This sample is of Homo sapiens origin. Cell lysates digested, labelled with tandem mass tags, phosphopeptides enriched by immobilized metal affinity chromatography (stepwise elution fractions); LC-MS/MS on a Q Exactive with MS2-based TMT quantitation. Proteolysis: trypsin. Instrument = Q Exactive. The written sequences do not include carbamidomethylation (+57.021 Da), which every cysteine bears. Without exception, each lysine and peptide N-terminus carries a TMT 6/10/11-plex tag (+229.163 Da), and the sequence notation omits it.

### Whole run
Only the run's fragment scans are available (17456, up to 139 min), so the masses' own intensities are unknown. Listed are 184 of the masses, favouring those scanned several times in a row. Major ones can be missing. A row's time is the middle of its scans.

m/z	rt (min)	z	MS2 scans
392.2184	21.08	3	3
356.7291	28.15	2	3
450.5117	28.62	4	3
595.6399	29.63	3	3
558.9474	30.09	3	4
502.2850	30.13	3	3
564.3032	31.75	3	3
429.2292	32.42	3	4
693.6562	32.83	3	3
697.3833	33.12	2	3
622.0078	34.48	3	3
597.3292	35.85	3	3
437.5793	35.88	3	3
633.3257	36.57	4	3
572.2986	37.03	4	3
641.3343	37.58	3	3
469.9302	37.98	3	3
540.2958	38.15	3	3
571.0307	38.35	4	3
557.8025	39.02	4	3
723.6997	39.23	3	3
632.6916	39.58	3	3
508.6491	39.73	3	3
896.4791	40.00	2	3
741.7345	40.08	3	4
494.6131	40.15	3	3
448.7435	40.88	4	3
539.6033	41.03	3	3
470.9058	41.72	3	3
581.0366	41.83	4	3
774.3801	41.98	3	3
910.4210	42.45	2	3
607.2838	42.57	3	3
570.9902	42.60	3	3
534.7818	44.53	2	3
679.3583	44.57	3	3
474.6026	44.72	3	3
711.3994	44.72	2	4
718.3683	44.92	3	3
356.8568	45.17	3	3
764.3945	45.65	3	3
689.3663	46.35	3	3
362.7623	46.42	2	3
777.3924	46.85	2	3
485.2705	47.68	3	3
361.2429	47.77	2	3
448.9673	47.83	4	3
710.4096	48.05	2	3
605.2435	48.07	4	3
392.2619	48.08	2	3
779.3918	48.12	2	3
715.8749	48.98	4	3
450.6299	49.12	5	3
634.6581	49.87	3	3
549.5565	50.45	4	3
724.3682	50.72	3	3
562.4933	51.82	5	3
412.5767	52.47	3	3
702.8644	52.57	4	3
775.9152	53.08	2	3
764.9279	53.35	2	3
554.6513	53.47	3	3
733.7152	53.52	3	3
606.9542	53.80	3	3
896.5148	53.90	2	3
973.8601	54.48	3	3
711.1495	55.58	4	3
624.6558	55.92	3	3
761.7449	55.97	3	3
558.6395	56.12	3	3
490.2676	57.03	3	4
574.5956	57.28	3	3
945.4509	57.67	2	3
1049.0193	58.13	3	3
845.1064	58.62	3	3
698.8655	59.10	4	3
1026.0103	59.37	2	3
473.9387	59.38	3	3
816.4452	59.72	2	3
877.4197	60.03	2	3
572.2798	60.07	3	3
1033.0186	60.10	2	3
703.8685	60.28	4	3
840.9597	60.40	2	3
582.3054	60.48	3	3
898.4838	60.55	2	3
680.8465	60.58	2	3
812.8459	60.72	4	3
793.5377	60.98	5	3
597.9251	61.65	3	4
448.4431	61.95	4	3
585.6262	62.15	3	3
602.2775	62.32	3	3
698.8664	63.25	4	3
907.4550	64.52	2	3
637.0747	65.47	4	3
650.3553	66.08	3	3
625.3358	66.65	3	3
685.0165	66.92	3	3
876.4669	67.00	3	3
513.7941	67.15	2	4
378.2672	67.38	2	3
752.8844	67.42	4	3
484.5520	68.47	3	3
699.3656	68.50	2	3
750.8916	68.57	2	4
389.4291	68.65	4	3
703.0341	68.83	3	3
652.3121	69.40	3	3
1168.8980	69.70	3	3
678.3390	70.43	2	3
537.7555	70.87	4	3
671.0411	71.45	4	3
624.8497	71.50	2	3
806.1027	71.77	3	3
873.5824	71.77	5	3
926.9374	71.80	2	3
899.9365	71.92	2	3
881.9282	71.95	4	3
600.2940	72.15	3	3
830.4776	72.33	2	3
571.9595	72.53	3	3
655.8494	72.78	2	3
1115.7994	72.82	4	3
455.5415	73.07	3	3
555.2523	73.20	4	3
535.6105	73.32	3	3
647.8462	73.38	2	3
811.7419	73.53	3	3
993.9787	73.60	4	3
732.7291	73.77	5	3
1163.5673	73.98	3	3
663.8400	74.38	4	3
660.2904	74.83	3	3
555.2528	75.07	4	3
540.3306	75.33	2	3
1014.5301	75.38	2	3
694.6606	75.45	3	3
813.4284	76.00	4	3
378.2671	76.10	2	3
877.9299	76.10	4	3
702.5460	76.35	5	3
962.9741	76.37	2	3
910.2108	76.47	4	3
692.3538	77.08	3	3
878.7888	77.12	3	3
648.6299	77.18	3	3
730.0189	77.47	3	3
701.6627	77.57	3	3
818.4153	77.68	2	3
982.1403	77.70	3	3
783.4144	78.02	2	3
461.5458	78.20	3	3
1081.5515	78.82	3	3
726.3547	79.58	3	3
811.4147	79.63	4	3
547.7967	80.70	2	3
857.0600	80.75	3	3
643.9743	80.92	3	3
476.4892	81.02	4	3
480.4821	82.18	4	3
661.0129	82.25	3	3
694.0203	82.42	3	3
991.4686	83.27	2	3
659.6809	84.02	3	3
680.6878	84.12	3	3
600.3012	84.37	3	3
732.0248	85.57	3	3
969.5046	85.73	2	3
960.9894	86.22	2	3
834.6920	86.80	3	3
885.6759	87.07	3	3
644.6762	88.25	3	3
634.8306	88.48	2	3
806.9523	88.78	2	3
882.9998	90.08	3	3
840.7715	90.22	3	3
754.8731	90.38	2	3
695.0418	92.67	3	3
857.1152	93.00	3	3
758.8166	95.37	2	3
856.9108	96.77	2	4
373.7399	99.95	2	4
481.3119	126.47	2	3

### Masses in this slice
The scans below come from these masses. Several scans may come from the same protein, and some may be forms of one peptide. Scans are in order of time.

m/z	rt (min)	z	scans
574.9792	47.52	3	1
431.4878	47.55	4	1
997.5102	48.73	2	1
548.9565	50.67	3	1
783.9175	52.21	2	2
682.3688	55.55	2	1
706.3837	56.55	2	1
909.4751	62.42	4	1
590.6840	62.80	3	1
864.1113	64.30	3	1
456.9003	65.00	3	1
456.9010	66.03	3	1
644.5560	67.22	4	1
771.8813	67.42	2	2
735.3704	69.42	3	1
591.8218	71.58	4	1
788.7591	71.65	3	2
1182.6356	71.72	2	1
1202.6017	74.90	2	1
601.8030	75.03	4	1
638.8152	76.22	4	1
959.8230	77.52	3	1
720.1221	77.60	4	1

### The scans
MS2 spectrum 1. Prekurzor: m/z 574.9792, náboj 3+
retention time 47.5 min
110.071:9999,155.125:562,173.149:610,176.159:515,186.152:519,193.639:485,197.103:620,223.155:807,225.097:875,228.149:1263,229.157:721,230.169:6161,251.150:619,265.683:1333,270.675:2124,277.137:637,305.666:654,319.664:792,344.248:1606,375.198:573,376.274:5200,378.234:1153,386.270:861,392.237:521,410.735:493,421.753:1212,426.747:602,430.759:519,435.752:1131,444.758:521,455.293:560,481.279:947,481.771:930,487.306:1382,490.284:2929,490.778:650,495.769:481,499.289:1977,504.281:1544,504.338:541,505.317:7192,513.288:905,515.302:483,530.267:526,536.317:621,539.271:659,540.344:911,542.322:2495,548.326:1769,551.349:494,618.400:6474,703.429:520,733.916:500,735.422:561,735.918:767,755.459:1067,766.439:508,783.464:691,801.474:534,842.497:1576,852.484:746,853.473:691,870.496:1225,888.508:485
First choice: RS[Phospho]LTNSHLEK (confidence 0.98)
Protein: Sodium-coupled neutral amino acid symporter 1 (SLC38A1, Q9H2H9)
Marked peaks:
immonium H: 110.071
y2: 505.317
y3: 618.400
intact tag: 230.169
y1: 376.274
prec-H3PO4 3+: 542.322
y5: 842.497
b7-H3PO4 2+: 504.281
y2-H2O: 487.306
b2-H3PO4 2+: 228.149
b6-H3PO4: 870.496
y5 2+: 421.753
y4 2+: 378.234
b6-H3PO4 2+: 435.752
y4: 755.459
internal-SH: 225.097
b1: 386.270
internal-HL-CO: 223.155
b5-H3PO4: 783.464
b2 2+: 277.137
internal-SH-CO: 197.103
internal-HL: 251.150
b4-H2O 2+: 375.198
b2-H3PO4: 455.293
b5-H3PO4 2+: 392.237
b1 2+: 193.639

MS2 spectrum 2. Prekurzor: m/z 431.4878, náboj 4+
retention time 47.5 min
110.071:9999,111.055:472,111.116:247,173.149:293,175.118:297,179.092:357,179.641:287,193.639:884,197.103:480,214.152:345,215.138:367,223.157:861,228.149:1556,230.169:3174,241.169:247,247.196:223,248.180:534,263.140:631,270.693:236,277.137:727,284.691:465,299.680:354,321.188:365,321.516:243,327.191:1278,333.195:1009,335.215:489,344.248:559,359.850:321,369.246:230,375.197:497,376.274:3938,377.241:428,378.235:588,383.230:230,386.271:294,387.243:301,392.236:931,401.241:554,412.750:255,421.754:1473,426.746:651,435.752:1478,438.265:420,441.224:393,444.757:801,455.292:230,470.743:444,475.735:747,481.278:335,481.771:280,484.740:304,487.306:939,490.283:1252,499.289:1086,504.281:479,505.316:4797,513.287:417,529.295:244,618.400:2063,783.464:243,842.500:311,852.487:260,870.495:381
Same neutral mass as scan 1, in a different charge state and at about the same time. Recurring here: scan 1's b1 2+, b2 2+, y1, y2, y3, y4 2+, y5 and y5 2+.
First choice: RS[Phospho]LTNSHLEK (confidence 0.99)
Protein: Sodium-coupled neutral amino acid symporter 1 (SLC38A1, Q9H2H9)
Marked peaks:
immonium H: 110.071
y2: 505.316
y1: 376.274
intact tag: 230.169
y3: 618.400
b2-H3PO4 2+: 228.149
b6-H3PO4 2+: 435.752
y5 2+: 421.754
y2-H2O: 487.306
b5-H3PO4 2+: 392.236
b1 2+: 193.639
b6-H2O 2+: 475.735
b2 2+: 277.137
y4 2+: 378.235
b4-H2O 2+: 375.197
b4-H3PO4 2+: 335.215
b7-H3PO4 2+: 504.281
b3-H3PO4 2+: 284.691
b5 2+: 441.224
b6-H3PO4: 870.495
internal-LT: 215.138
y5: 842.500
b6 2+: 484.740
b1: 386.271
y7 2+: 529.295
b5-H3PO4: 783.464
b2-H3PO4: 455.292

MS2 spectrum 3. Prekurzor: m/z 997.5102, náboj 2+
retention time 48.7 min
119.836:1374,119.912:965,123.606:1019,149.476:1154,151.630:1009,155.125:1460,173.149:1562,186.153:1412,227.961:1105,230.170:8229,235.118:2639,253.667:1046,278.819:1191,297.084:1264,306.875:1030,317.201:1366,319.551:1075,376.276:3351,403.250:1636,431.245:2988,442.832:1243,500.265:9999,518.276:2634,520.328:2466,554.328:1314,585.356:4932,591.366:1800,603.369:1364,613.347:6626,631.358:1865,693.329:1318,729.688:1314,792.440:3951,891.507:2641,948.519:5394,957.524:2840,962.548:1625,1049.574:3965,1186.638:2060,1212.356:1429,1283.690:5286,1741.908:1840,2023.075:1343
First choice: SNS[Phospho]LPHSAVSNAGSK (confidence 0.99)
Protein: WD repeat-containing protein 20 (WDR20, Q8TBZ3)
Marked peaks:
b3-H3PO4: 500.265
intact tag: 230.170
b4-H3PO4: 613.347
prec-H3PO4 2+: 948.519
y11: 1283.690
y9: 1049.574
y6: 792.440
y1: 376.276
b2: 431.245
y7: 891.507
internal-PH: 235.118
y3: 520.328
y10: 1186.638
y4: 591.366
a2: 403.250
y8: 962.548
b1: 317.201

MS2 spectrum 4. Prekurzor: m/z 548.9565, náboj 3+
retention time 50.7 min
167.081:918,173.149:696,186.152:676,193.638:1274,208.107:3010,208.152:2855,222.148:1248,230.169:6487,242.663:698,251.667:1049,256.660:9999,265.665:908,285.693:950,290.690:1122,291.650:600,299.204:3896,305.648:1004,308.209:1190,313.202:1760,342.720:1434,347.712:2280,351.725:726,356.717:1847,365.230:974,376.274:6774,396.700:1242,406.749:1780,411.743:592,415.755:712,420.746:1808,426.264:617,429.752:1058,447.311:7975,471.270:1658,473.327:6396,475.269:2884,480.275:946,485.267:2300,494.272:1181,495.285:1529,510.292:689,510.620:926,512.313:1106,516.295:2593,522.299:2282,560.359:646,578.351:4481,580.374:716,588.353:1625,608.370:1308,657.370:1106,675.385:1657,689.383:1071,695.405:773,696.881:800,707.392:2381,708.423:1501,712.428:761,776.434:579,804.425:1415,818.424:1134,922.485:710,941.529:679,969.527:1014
First choice: RGS[Phospho]LSQEMAK (confidence 0.99)
Protein: Biorientation of chromosomes in cell division protein 1-like 1 (BOD1L1, Q8NFC6)
Marked peaks:
b3-H3PO4 2+: 256.660
y2: 447.311
y1: 376.274
intact tag: 230.169
y3: 578.351
prec-H3PO4 3+: 516.295
y4: 707.392
b7-H3PO4 2+: 485.267
b5-H3PO4 2+: 356.717
b6-H3PO4 2+: 420.746
b4-H3PO4 2+: 313.202
b1 2+: 193.638
b2 2+: 222.148
b5-H2O 2+: 396.700
y5-NH3: 818.424
b3-H3PO4: 512.313
y4-H2O: 689.383
b7-H3PO4: 969.527
b3 2+: 305.648
b5-H3PO4: 712.428
y6: 922.485
b2-NH3: 426.264

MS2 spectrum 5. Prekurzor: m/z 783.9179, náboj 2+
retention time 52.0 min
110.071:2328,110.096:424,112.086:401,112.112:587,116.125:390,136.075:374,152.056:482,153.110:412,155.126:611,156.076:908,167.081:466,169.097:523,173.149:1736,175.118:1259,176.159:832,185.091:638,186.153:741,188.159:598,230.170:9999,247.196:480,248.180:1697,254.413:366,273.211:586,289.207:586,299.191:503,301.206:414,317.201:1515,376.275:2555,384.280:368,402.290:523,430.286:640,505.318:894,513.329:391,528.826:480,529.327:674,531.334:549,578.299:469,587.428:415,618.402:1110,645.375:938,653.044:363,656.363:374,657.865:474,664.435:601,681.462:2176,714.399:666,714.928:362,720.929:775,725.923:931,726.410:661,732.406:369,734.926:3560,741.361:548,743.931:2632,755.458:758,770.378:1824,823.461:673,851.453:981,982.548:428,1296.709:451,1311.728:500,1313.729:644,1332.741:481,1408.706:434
Compared with scan 1, the neutral mass is about 156.09 Da lighter. The peaks in common include scan 1's y1, y2, y3 and y4.
First choice: SLTNS[Phospho]HLEK (confidence 0.99)
Protein: Sodium-coupled neutral amino acid symporter 1 (SLC38A1, Q9H2H9)
Marked peaks:
intact tag: 230.170
prec-H3PO4 2+: 734.926
y1: 376.275
immonium H: 110.071
b1: 317.201
y3: 618.402
b6-H3PO4: 851.453
b4: 645.375
y2: 505.318
y4: 755.458
b5-H3PO4: 714.399
b2: 430.286
a1: 289.207
b3: 531.334
a2: 402.290

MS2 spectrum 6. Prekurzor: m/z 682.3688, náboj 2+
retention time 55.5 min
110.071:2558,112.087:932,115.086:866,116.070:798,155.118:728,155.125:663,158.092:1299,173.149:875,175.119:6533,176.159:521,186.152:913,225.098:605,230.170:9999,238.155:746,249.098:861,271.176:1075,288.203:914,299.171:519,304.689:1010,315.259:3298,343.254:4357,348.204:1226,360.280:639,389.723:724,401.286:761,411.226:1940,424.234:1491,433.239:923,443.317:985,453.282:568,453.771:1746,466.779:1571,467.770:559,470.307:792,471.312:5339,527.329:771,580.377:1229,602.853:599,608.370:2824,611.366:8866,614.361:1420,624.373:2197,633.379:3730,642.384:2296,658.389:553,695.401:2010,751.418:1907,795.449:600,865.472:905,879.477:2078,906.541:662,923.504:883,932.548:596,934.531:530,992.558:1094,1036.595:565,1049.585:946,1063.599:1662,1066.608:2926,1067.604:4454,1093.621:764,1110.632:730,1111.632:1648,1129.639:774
First choice: LQHSTS[Phospho]ILR (confidence 0.85); LQHST[Phospho]SILR (confidence 0.10)
The doubt is over which residue is modified.
Protein: IQ motif and SEC7 domain-containing protein 1 (IQSEC1, Q6DN90)
Marked peaks for the first candidate:
intact tag: 230.170
y1: 175.119
b2: 471.312
b1: 343.254
prec-H3PO4 2+: 633.379
a1: 315.259
b3: 608.370
immonium H: 110.071
b4: 695.401
y1-NH3: 158.092
a3: 580.377
b4 2+: 348.204
y2-NH3: 271.176
a2: 443.317
immonium R-NH3: 112.087
b6-H3PO4 2+: 433.239
y2: 288.203
b6-H3PO4: 865.472
y8-H3PO4: 923.504
y4-H3PO4: 470.307
y3: 401.286
b5-H2O 2+: 389.723
y7-H3PO4: 795.449
y6-H3PO4: 658.389

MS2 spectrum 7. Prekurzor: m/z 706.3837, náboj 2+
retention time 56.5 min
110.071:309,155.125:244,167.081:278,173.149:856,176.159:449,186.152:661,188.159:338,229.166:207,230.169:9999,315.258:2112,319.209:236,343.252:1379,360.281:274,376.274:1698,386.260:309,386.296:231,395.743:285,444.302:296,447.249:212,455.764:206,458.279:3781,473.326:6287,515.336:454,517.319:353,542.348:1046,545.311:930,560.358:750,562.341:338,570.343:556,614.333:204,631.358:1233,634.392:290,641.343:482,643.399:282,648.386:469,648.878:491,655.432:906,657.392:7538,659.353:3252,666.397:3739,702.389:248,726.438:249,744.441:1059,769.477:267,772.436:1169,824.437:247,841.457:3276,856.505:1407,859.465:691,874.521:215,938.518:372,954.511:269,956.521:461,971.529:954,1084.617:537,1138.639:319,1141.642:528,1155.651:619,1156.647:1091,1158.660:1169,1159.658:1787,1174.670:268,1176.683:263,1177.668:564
First choice: IDSNIS[Phospho]PK (confidence 0.99)
Protein: ESF1 homolog (ESF1, Q9H501)
Marked peaks:
intact tag: 230.169
prec-H3PO4 2+: 657.392
y2: 473.326
b2: 458.279
b6-H3PO4: 841.457
b4: 659.353
a1: 315.258
y1: 376.274
y6-H3PO4: 856.505
b1: 343.252
a4: 631.358
b5: 772.436
a5: 744.441
y3-H3PO4: 542.348
y7-H3PO4: 971.529
b3: 545.311
y4-H3PO4: 655.432
b4-H2O: 641.343
b7-H3PO4: 938.518
a3: 517.319
y5-H3PO4: 769.477

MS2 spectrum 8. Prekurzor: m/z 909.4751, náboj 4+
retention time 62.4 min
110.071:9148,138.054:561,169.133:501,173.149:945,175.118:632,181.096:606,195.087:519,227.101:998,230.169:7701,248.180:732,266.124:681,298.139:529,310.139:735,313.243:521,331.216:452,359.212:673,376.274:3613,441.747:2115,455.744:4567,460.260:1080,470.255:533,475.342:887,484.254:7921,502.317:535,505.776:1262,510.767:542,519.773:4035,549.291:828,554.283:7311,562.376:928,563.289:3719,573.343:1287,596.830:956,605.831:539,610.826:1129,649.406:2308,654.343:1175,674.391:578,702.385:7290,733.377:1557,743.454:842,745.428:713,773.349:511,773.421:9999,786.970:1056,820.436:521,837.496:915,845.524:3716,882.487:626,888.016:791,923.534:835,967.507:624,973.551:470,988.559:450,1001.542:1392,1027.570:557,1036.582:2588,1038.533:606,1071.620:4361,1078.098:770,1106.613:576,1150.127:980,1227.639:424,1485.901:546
First choice: ETLEAHGASISGT[Phospho]PEATTSGKPEPVSSVK (confidence 0.55); ETLEAHGAS[Phospho]ISGTPEATTSGKPEPVSSVK (confidence 0.25); ETLEAHGASIS[Phospho]GTPEATTSGKPEPVSSVK (confidence 0.15)
The doubt is over which residue is modified.
Protein: G protein-regulated inducer of neurite outgrowth 1 (GPRIN1, Q7Z2K8)
Marked peaks for the first candidate:
b5: 773.421
immonium H: 110.071
b7 2+: 484.254
intact tag: 230.169
b9-H2O 2+: 554.283
b4: 702.385
b6 2+: 455.744
y8: 1071.620
b8 2+: 519.773
b9 2+: 563.289
y6: 845.524
y1: 376.274
y16 2+: 1036.582
y4: 649.406
b13-H3PO4 2+: 733.377
b3: 573.343
b11-H2O 2+: 654.343
b10-H2O 2+: 610.826
b2: 460.260
y11 2+: 786.970
internal-PE: 227.101
y19-H3PO4 2+: 1150.127
y3: 562.376
y12 2+: 837.496
y2: 475.342
y10 2+: 743.454
y14 2+: 923.534
y13 2+: 888.016
y17-H3PO4 2+: 1078.098
a5: 745.428
internal-AHG: 266.124
b1: 359.212
b7: 967.507
b8: 1038.533
a4: 674.391
y18-H3PO4 2+: 1106.613
y16-H2O 2+: 1027.570
y10: 1485.901
b8-H2O 2+: 510.767
internal-SGK: 502.317
internal-PEA: 298.139
internal-HG: 195.087
a1: 331.216

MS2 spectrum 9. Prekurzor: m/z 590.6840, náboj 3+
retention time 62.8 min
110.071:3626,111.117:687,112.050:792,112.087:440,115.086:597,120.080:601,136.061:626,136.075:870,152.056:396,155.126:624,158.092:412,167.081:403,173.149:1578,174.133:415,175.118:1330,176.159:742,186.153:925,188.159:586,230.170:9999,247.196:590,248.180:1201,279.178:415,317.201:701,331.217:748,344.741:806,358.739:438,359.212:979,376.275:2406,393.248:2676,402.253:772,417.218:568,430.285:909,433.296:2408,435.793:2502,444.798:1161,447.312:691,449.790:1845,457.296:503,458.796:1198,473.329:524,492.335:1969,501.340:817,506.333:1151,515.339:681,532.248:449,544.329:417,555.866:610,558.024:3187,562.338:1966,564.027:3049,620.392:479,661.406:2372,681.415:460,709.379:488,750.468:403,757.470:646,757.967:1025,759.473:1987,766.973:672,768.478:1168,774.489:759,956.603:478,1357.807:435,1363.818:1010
First choice: EKS[Phospho]LIVEGK (confidence 0.99)
Protein: Protein DEK (DEK, P35659)
Marked peaks:
intact tag: 230.170
prec-H3PO4 3+: 558.024
b3-H3PO4 2+: 393.248
y2: 433.296
y1: 376.275
y4: 661.406
y3: 562.338
b4-H3PO4 2+: 449.790
b5-H3PO4 2+: 506.333
b1: 359.212
y5: 774.489
a1: 331.217
y5-NH3: 757.470
b6-H3PO4 2+: 555.866
b7-H3PO4 2+: 620.392
y7-H3PO4: 956.603
b2 2+: 358.739
y3-H2O: 544.329

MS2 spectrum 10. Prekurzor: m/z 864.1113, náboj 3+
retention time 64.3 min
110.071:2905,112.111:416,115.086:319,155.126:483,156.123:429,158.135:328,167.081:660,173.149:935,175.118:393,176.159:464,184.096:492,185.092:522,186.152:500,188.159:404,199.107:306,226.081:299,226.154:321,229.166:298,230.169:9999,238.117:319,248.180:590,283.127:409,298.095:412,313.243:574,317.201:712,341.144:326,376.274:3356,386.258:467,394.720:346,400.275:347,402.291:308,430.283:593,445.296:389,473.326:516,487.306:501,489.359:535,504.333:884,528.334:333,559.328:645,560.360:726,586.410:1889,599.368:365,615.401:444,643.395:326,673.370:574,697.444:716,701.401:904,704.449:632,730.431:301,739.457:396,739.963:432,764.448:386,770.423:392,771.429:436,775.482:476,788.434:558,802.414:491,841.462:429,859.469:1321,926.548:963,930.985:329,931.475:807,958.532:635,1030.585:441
First choice: VASVDSAVAATT[Phospho]PTSM[Oxidation]ATVQK selected as M+1 (confidence 0.55); VASVDSAVAATTPTS[Phospho]M[Oxidation]ATVQK selected as M+1 (confidence 0.20); VASVDSAVAATTPT[Phospho]SM[Oxidation]ATVQK selected as M+1 (confidence 0.15); VASVDSAVAAT[Phospho]TPTSM[Oxidation]ATVQK selected as M+1 (confidence 0.10)
The doubt is over which residue is modified.
Protein: Protein CUSTOS (CUSTOS, Q96C57)
Marked peaks for the first candidate:
intact tag: 230.169
y1: 376.274
b7: 859.469
b5: 701.401
y2: 504.333
b8: 958.532
y4: 704.449
b6: 788.434
b3: 487.306
y5: 775.482
b6-H2O isotope: 771.429
b7-H2O: 841.462
b6-H2O: 770.423
b2: 400.275

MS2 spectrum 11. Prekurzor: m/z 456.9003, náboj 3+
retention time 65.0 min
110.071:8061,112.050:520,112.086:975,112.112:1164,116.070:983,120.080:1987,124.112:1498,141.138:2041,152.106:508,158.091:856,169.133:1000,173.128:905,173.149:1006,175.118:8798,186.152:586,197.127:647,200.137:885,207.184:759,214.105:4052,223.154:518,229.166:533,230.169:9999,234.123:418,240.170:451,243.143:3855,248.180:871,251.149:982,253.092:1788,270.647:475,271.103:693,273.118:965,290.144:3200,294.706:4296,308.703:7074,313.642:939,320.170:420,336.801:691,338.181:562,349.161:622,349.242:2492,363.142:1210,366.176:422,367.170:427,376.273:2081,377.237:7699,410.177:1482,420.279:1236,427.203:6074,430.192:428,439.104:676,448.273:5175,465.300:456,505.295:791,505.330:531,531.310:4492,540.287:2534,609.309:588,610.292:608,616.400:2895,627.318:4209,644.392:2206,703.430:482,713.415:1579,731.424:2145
First choice: FAT[Phospho]LSLHDR (confidence 0.99)
Protein: WD repeat-containing protein 20 (WDR20, Q8TBZ3)
Marked peaks:
intact tag: 230.169
y1: 175.118
immonium H: 110.071
b1: 377.237
y3: 427.203
b2: 448.273
b3-H3PO4: 531.310
y5: 627.318
y3 2+: 214.105
y2: 290.144
y4: 540.287
a1: 349.242
b4-H3PO4: 644.392
b5-H3PO4: 731.424
immonium F: 120.080
internal-HD: 253.092
y3-NH3: 410.177
a2: 420.279
internal-LH: 251.149
immonium R-NH3: 112.086
y2-NH3: 273.118
y1-NH3: 158.091
y5-NH3: 610.292
y5-H2O: 609.309
internal-SLH: 338.181
internal-LH-CO: 223.154
y4 2+: 270.647
internal-LHD: 366.176
internal-SLH-H2O: 320.170

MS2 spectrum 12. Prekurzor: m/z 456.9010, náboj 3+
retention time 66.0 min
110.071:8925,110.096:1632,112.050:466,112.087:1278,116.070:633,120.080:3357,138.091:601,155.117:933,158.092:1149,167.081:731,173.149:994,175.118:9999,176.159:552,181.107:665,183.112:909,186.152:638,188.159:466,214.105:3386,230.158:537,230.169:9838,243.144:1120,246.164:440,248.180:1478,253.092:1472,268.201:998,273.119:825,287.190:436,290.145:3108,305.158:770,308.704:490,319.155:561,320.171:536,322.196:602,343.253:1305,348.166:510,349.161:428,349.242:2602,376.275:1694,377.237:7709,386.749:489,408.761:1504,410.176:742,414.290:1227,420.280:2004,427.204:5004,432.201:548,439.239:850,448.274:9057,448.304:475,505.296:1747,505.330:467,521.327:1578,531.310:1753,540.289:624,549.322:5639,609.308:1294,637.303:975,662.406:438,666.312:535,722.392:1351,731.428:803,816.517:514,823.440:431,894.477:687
The same precursor as scan 11. A modification may sit on another residue here, which would move the fragments between the two sites. Recurring here: scan 11's b1, b2, y1, y2, y3, y3 2+ and y4.
First choice: FATLS[Phospho]LHDR (confidence 0.99)
Protein: WD repeat-containing protein 20 (WDR20, Q8TBZ3)
Marked peaks:
y1: 175.118
intact tag: 230.169
b2: 448.274
immonium H: 110.071
b1: 377.237
b3: 549.322
y3: 427.204
y3 2+: 214.105
immonium F: 120.080
y2: 290.145
a1: 349.242
a2: 420.280
b3-H2O: 531.310
a3: 521.327
internal-HD: 253.092
y6-H3PO4: 722.392
y5-H3PO4: 609.308
immonium R-NH3: 112.087
y1-NH3: 158.092
y2-NH3: 273.119
b5-H3PO4: 731.428
y5-H3PO4 2+: 305.158
y3-NH3: 410.176
y8-H3PO4: 894.477
y4: 540.289
b4: 662.406
y7-H3PO4: 823.440

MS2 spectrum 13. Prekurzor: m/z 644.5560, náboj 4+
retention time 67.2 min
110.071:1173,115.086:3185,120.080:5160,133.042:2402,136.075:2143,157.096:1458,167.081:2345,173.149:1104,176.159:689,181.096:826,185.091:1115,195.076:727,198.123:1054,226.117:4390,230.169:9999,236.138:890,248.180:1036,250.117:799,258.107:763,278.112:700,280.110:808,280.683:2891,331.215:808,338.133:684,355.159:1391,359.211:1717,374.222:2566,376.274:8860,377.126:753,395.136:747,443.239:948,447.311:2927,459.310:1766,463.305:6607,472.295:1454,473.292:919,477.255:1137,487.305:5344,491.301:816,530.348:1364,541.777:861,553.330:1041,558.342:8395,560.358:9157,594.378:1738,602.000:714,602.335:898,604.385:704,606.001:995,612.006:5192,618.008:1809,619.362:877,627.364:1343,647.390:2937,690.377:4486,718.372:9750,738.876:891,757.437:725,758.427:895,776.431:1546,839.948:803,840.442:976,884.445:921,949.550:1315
First choice: GSLACPS[Phospho]PTCFSPQESPSK (confidence 0.85); GSLACPSPTCFS[Phospho]PQESPSK (confidence 0.05); GSLACPSPT[Phospho]CFSPQESPSK (confidence 0.05)
The doubt is over which residue is modified.
Protein: G protein-regulated inducer of neurite outgrowth 1 (GPRIN1, Q7Z2K8)
Marked peaks for the first candidate:
intact tag: 230.169
b5: 718.372
y3: 560.358
y1: 376.274
b4: 558.342
y2: 463.305
b3: 487.305
immonium F: 120.080
a5: 690.377
internal-PQ: 226.117
y4: 647.390
y3 2+: 280.683
b2: 374.222
immonium C(cam): 133.042
internal-SP-H2O: 167.081
a3: 459.310
y5: 776.431
internal-SP-CO: 157.096
internal-PQE: 355.159
a4: 530.348
internal-SP: 185.091
internal-PQ-CO: 198.123
b7-H3PO4: 884.445
y5-H2O: 758.427
internal-QE: 258.107
internal-CFS-H2O: 377.126
internal-CFS: 395.136

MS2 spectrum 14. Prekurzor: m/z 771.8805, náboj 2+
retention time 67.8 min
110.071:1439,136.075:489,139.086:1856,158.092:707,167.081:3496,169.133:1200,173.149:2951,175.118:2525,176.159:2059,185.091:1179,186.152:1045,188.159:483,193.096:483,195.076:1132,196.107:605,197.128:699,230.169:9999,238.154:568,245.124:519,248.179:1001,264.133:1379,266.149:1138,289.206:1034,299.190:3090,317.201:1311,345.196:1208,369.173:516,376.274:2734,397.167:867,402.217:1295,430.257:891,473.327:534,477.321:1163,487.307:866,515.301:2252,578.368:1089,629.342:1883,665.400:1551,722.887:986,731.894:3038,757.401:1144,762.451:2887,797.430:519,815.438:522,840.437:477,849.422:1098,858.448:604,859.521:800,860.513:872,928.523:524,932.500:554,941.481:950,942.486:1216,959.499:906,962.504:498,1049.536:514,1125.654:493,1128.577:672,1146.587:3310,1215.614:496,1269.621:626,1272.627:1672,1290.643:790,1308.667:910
First choice: S[Phospho]PSISNMAALSR (confidence 0.90)
Protein: Anaphase-promoting complex subunit 1 (ANAPC1, Q9H1A4)
Marked peaks:
intact tag: 230.169
y11: 1146.587
y1: 175.118
y8: 849.422
prec-H3PO4 2+: 722.887
b1: 397.167
y1-NH3: 158.092
y11-H2O: 1128.577
y2-NH3: 245.124
b6-H3PO4: 797.430
a1: 369.173
y10: 1049.536
y9: 962.504

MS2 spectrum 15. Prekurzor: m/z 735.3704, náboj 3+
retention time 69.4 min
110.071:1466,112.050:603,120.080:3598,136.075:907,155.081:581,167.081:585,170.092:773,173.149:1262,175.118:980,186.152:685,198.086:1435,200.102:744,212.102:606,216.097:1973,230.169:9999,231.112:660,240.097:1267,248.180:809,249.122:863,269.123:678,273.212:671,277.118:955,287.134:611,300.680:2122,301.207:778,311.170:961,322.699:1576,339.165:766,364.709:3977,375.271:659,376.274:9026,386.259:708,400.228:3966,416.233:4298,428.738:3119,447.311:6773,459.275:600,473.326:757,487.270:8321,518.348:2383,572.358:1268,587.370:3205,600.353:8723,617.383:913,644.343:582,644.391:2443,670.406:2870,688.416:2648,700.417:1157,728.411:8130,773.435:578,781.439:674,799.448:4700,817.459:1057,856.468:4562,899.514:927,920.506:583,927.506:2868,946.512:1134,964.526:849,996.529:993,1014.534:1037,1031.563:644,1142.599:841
First choice: ADALQAGASQFETS[Phospho]AAK (confidence 0.90); ADALQAGASQFET[Phospho]SAAK (confidence 0.10)
The doubt is over which residue is modified.
Protein: Vesicle-associated membrane protein 3 (VAMP3, Q15836) (or a close relative)
Marked peaks for the first candidate:
intact tag: 230.169
y1: 376.274
b4: 600.353
b3: 487.270
b5: 728.411
y2: 447.311
b6: 799.448
b7: 856.468
b2: 416.233
immonium F: 120.080
y4-H3PO4: 587.370
b8: 927.506
y5-H3PO4: 688.416
y3: 518.348
internal-SQ: 216.097
internal-SQ-H2O: 198.086
a4: 572.358
a5: 700.417
y6-H3PO4: 817.459
b9: 1014.534
b9-H2O: 996.529
internal-FE: 277.118
a8: 899.514
internal-FE-CO: 249.122
y7-H3PO4: 964.526
b10: 1142.599
b1: 301.207
internal-QA: 200.102
internal-ASQ-H2O: 269.123
b6-H2O: 781.439
a1: 273.212
internal-ASQ: 287.134
a3: 459.275

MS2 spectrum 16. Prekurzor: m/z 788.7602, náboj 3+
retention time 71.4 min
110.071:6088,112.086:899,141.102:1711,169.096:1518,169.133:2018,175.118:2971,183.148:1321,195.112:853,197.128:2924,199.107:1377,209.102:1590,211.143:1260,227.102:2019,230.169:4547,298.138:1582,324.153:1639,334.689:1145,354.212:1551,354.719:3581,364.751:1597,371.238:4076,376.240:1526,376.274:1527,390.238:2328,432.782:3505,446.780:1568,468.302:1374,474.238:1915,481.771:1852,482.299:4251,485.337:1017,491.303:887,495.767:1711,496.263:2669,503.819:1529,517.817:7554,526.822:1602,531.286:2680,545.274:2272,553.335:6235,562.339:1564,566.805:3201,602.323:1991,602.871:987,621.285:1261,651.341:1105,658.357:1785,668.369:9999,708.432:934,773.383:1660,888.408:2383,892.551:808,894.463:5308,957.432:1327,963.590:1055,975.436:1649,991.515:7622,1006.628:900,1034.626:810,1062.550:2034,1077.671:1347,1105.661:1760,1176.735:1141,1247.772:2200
First choice: VRPGS[Phospho]ALAAAVAPPEPAEPVR (confidence 0.99)
Protein: G protein-regulated inducer of neurite outgrowth 1 (GPRIN1, Q7Z2K8)
Marked peaks:
y6: 668.369
y9: 991.515
b9-H3PO4 2+: 517.817
b10-H3PO4 2+: 553.335
y8: 894.463
intact tag: 230.169
b8-H3PO4 2+: 482.299
y3: 371.238
b5-H3PO4 2+: 354.719
b9 2+: 566.805
y1: 175.118
internal-PV: 197.128
b8 2+: 531.286
y9 2+: 496.263
b6-H3PO4 2+: 390.238
y10: 1062.550
internal-PE: 227.102
internal-PV-CO: 169.133
b10 2+: 602.323
b10-H3PO4: 1105.661
internal-AP-CO: 141.102
b7 2+: 495.767
internal-PPE: 324.153
internal-EPA: 298.138
b7-H3PO4 2+: 446.780
y3-NH3: 354.212
internal-AP: 169.096
internal-PE-CO: 199.107
internal-PPEPAE: 621.285
y6 2+: 334.689
y6-NH3: 651.341
b8-H3PO4: 963.590
b2: 485.337
b11-H3PO4 2+: 602.871
b5-H3PO4: 708.432
immonium R-NH3: 112.086
internal-PP: 195.112
b9-H3PO4: 1034.626
b7-H3PO4: 892.551

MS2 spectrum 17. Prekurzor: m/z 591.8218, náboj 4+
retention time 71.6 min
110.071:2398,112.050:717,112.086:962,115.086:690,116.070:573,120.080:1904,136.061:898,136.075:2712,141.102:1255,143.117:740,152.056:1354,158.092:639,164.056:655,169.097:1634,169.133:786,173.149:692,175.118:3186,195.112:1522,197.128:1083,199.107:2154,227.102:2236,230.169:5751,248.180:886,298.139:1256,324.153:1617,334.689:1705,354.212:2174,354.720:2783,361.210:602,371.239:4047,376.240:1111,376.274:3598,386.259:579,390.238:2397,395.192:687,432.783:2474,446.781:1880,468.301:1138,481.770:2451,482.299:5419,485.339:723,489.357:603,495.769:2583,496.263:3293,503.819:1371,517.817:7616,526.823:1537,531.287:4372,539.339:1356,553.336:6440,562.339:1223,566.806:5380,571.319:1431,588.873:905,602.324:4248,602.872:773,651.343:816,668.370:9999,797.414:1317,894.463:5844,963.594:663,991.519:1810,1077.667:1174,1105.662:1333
Same neutral mass as scan 16, at another charge and at about the same time. The peaks in common include that scan's b10 2+, y1, y3, y6, y6 2+, y8, y9 and y9 2+.
First choice: VRPGS[Phospho]ALAAAVAPPEPAEPVR (confidence 0.99)
Protein: G protein-regulated inducer of neurite outgrowth 1 (GPRIN1, Q7Z2K8)
Marked peaks:
y6: 668.370
b9-H3PO4 2+: 517.817
b10-H3PO4 2+: 553.336
y8: 894.463
intact tag: 230.169
b8-H3PO4 2+: 482.299
b9 2+: 566.806
b8 2+: 531.287
b10 2+: 602.324
y3: 371.239
y9 2+: 496.263
y1: 175.118
b5-H3PO4 2+: 354.720
b7 2+: 495.769
b6-H3PO4 2+: 390.238
internal-PE: 227.102
y3-NH3: 354.212
internal-PE-CO: 199.107
b7-H3PO4 2+: 446.781
y9: 991.519
y6 2+: 334.689
internal-AP: 169.097
internal-PPE: 324.153
internal-PP: 195.112
y5: 571.319
b10-H3PO4: 1105.662
y7: 797.414
internal-EPA: 298.139
internal-AP-CO: 141.102
internal-PV: 197.128
immonium R-NH3: 112.086
y6-NH3: 651.343
internal-PV-CO: 169.133
b11-H3PO4 2+: 602.872
b2: 485.339
b5-NH3 2+: 395.192
b8-H3PO4: 963.594
y1-NH3: 158.092

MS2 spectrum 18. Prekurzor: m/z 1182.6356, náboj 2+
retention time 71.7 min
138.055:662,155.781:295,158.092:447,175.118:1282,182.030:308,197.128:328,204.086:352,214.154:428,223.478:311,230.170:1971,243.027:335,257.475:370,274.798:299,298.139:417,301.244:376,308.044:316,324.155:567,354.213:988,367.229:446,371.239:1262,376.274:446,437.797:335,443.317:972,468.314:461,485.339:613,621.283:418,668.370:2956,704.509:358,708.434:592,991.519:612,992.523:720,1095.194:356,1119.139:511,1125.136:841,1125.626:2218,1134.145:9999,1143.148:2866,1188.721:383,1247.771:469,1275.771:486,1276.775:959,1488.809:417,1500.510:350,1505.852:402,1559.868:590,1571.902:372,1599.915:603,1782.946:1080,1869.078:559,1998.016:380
The same neutral mass as scan 17, in a different charge state and at about the same time. The peaks in common include scan 17's b2, y1, y3, y6 and y9.
First choice: VRPGS[Phospho]ALAAAVAPPEPAEPVR (confidence 0.90)
Protein: G protein-regulated inducer of neurite outgrowth 1 (GPRIN1, Q7Z2K8)
Marked peaks:
y6: 668.370
intact tag: 230.170
y1: 175.118
y3: 371.239
y3-NH3: 354.213
y9 isotope: 992.523
b2: 485.339
y9: 991.519
b5-H3PO4: 708.434
internal-PPE: 324.155
b12-H3PO4: 1275.771
b2-NH3: 468.314
y1-NH3: 158.092
internal-PPEPAE: 621.283
internal-EPA: 298.139
a1: 301.244

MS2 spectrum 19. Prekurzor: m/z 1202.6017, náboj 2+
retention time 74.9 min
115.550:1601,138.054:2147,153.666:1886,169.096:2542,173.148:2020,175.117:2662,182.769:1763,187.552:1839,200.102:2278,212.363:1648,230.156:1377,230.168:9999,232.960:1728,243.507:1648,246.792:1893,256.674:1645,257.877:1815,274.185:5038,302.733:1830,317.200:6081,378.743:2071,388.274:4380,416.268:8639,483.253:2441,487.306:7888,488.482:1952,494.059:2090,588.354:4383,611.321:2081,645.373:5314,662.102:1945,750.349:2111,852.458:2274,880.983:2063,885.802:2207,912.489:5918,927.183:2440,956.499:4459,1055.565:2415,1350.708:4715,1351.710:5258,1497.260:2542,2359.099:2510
First choice: SVATGPMT[Phospho]PQAAAPPAFPEVR (confidence 0.90)
Protein: G protein-regulated inducer of neurite outgrowth 1 (GPRIN1, Q7Z2K8)
Marked peaks:
intact tag: 230.168
b2: 416.268
b3: 487.306
b1: 317.200
y8: 912.489
b5: 645.373
y13 isotope: 1351.710
y2: 274.185
y13: 1350.708
b8-H3PO4: 956.499
b4: 588.354
a2: 388.274
y1: 175.117
internal-AP: 169.096
y4-NH3: 483.253
internal-QA: 200.102

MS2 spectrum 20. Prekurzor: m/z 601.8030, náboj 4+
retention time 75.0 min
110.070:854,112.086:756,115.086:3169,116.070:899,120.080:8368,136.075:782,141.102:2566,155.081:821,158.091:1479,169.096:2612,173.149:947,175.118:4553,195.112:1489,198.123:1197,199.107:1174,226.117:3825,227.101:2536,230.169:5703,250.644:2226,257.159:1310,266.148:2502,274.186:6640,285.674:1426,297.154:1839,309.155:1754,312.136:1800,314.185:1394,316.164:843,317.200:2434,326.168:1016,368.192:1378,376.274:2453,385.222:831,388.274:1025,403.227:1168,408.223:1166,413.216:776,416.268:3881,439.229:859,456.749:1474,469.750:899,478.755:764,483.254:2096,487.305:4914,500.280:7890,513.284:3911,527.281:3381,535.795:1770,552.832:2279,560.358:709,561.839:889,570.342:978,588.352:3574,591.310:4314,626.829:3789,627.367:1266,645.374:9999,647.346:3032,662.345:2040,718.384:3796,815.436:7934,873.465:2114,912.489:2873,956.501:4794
Same neutral mass as scan 19, at another charge and at about the same time. Recurring here: scan 19's b1, b2, b3, b4, b5, y1, y2 and y8.
First choice: SVATGPMT[Phospho]PQAAAPPAFPEVR (confidence 0.99)
Protein: G protein-regulated inducer of neurite outgrowth 1 (GPRIN1, Q7Z2K8)
Marked peaks:
b5: 645.374
immonium F: 120.080
y7: 815.436
y4: 500.280
y2: 274.186
intact tag: 230.169
b3: 487.305
b8-H3PO4: 956.501
y1: 175.118
b2: 416.268
internal-PQ: 226.117
y6: 718.384
b4: 588.352
y5: 647.346
y8: 912.489
internal-AP: 169.096
internal-AP-CO: 141.102
internal-PE: 227.101
internal-APP: 266.148
b1: 317.200
y4 2+: 250.644
b7: 873.465
y4-NH3: 483.254
internal-PQA: 297.154
internal-PP: 195.112
y1-NH3: 158.091
y8 2+: 456.749
internal-PQAA: 368.192
y2-NH3: 257.159
b5-H2O: 627.367
internal-PQ-CO: 198.123
internal-PE-CO: 199.107
y3: 403.227
y7 2+: 408.223
a2: 388.274
internal-PEV: 326.168
b4-H2O: 570.342
internal-PQAAA: 439.229
internal-PAF: 316.164
internal-GP: 155.081
internal-PPAF: 413.216
immonium R-NH3: 112.086
a4: 560.358

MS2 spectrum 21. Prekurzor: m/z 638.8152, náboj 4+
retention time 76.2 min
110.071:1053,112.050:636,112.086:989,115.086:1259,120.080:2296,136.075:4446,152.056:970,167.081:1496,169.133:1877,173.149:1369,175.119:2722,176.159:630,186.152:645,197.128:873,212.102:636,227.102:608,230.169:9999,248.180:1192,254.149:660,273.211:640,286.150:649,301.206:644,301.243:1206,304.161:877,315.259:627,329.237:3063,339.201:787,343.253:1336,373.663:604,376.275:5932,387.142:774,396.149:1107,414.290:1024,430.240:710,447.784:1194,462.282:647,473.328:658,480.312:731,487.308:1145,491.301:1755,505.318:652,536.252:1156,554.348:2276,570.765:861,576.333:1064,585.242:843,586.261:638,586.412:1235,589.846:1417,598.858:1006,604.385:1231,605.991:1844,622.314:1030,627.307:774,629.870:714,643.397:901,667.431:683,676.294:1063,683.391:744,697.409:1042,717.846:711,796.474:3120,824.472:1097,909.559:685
First choice: SDRGS[Phospho]GQGDSLYPVGYLDK (confidence 0.60); S[Phospho]DRGSGQGDSLYPVGYLDK (confidence 0.25); another sequence or form (confidence 0.15)
The doubt is over which residue is modified.
Protein: ER membrane protein complex subunit 4 (EMC4, Q5J8M3)
Marked peaks for the first candidate:
intact tag: 230.169
y1: 376.275
immonium Y: 136.075
y2: 491.301
y3: 604.385
b9-H3PO4 2+: 536.252
y5: 824.472
b11-H2O 2+: 676.294
immonium R-NH3: 112.086
b9 2+: 585.242
b12-H3PO4 2+: 717.846
internal-PVG: 254.149

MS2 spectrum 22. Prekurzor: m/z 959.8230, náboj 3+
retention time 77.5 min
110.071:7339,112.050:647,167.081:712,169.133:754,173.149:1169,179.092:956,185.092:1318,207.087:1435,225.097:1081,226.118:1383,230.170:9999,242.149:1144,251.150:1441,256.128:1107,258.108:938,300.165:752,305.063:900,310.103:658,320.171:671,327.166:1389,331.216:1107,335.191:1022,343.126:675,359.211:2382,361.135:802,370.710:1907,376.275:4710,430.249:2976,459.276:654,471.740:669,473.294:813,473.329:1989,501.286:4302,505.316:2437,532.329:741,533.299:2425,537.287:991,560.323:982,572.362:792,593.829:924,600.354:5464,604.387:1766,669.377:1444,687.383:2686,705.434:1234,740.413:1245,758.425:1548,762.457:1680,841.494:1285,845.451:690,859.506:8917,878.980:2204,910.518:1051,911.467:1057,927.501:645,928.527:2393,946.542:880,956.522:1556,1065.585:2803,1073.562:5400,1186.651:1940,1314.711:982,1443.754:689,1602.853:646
First choice: EAAVSASDILQESAIHS[Phospho]PGTVEK (confidence 0.99)
Protein: Protein CUSTOS (CUSTOS, Q96C57)
Marked peaks:
intact tag: 230.170
y6: 859.506
immonium H: 110.071
b4: 600.354
b9: 1073.562
y1: 376.275
b3: 501.286
b2: 430.249
y8-H3PO4: 1065.585
b5: 687.383
y2: 505.316
y8-H3PO4 2+: 533.299
y7-H3PO4: 928.527
b1: 359.211
b10: 1186.651
y3: 604.387
y5: 762.457
b6: 758.425
b5-H2O: 669.377
internal-IH: 251.150
y6-H2O: 841.494
b6-H2O: 740.413
y4: 705.434
internal-LQ: 242.149
internal-PGT: 256.128
a1: 331.216
y15-H3PO4 2+: 910.518
b11: 1314.711
internal-QE: 258.108
internal-HS[Phospho]: 305.063
a3: 473.294
internal-SASD: 361.135
a4: 572.362
b7: 845.451
b12: 1443.754

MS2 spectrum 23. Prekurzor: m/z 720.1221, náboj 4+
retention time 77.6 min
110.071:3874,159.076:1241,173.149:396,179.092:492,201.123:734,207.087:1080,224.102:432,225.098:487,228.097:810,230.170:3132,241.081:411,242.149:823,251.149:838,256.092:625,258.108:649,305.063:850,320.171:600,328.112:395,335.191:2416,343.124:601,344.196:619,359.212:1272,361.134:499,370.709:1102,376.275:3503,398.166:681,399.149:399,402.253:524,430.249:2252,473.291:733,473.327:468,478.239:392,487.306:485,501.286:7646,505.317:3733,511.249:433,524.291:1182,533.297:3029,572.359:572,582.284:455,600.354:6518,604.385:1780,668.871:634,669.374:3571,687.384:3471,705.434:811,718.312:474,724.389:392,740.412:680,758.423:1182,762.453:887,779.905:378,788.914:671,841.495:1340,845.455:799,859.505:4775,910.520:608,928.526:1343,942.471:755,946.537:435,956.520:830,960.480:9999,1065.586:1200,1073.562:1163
Same neutral mass as scan 22, in a different charge state and at about the same time. Recurring here: scan 22's b7, b9, y1, y2, y3, y4, y5 and y6.
First choice: EAAVSASDILQESAIHS[Phospho]PGTVEK (confidence 0.99)
Protein: Protein CUSTOS (CUSTOS, Q96C57)
Marked peaks:
b8: 960.480
b3: 501.286
b4: 600.354
y6: 859.505
immonium H: 110.071
y2: 505.317
b5-H2O: 669.374
y1: 376.275
b5: 687.384
intact tag: 230.170
y8-H3PO4 2+: 533.297
b2: 430.249
y3: 604.385
y7-H3PO4: 928.526
y6-H2O: 841.495
b1: 359.212
internal-SA: 159.076
y8-H3PO4: 1065.586
b6: 758.423
b9: 1073.562
y5: 762.453
internal-HS[Phospho]: 305.063
internal-IH: 251.149
internal-LQ: 242.149
y4: 705.434
b7: 845.455
b8-H2O: 942.471
internal-TV: 201.123
a3: 473.291
b6-H2O: 740.412
internal-QE: 258.108
y11-H3PO4 2+: 668.871
a4: 572.359
a2: 402.253
internal-SASD: 361.134
y2-H2O: 487.306
y8 2+: 582.284

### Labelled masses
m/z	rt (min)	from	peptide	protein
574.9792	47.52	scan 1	RS[Phospho]LTNSHLEK	SLC38A1
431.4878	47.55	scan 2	RS[Phospho]LTNSHLEK	SLC38A1
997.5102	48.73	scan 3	SNS[Phospho]LPHSAVSNAGSK	WDR20
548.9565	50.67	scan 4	RGS[Phospho]LSQEMAK	BOD1L1
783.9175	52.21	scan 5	SLTNS[Phospho]HLEK	SLC38A1
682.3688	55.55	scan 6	LQHSTS[Phospho]ILR (site uncertain)	IQSEC1
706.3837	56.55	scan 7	IDSNIS[Phospho]PK	ESF1
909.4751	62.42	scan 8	ETLEAHGASISGT[Phospho]PEATTSGKPEPVSSVK (site uncertain)	GPRIN1
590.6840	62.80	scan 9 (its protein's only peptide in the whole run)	EKS[Phospho]LIVEGK	DEK (rests on one peptide)
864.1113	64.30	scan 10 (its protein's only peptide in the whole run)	VASVDSAVAATT[Phospho]PTSM[Oxidation]ATVQK selected as M+1 (site uncertain)	CUSTOS (rests on one peptide)
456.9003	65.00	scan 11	FAT[Phospho]LSLHDR	WDR20
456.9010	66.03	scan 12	FATLS[Phospho]LHDR	WDR20
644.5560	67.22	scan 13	GSLACPS[Phospho]PTCFSPQESPSK (site uncertain)	GPRIN1
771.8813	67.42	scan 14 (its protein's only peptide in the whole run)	S[Phospho]PSISNMAALSR	ANAPC1 (rests on one peptide)
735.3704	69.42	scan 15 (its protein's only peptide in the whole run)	ADALQAGASQFETS[Phospho]AAK (site uncertain)	VAMP3 (or a close relative) (rests on one peptide)
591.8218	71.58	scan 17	VRPGS[Phospho]ALAAAVAPPEPAEPVR	GPRIN1
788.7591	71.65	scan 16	VRPGS[Phospho]ALAAAVAPPEPAEPVR	GPRIN1
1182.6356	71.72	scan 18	VRPGS[Phospho]ALAAAVAPPEPAEPVR	GPRIN1
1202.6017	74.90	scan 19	SVATGPMT[Phospho]PQAAAPPAFPEVR	GPRIN1
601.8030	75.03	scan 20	SVATGPMT[Phospho]PQAAAPPAFPEVR	GPRIN1
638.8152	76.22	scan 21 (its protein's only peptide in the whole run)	SDRGS[Phospho]GQGDSLYPVGYLDK (site uncertain)	EMC4 (rests on one peptide)
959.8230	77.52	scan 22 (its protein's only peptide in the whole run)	EAAVSASDILQESAIHS[Phospho]PGTVEK	CUSTOS (rests on one peptide)
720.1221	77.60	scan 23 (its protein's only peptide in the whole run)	EAAVSASDILQESAIHS[Phospho]PGTVEK	CUSTOS (rests on one peptide)

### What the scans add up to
- Scans 1, 2 and 5: 2 peptides of Sodium-coupled neutral amino acid symporter 1 (SLC38A1, Q9H2H9). These scans cover residues 51-60 of its 487 residues.
- Scans 3, 11 and 12: 2 peptides of WD repeat-containing protein 20 (WDR20, Q8TBZ3). These scans cover residues 432-446 and 461-469 of its 569 residues.
- Scans 8, 13, 16, 17, 18, 19 and 20: 4 peptides of G protein-regulated inducer of neurite outgrowth 1 (GPRIN1, Q7Z2K8). These scans cover residues 89-136 and 870-911 of its 1008 residues.
- Scans 10, 22 and 23: 2 peptides of Protein CUSTOS (CUSTOS, Q96C57). These scans cover residues 163-185 and 200-220 of its 262 residues.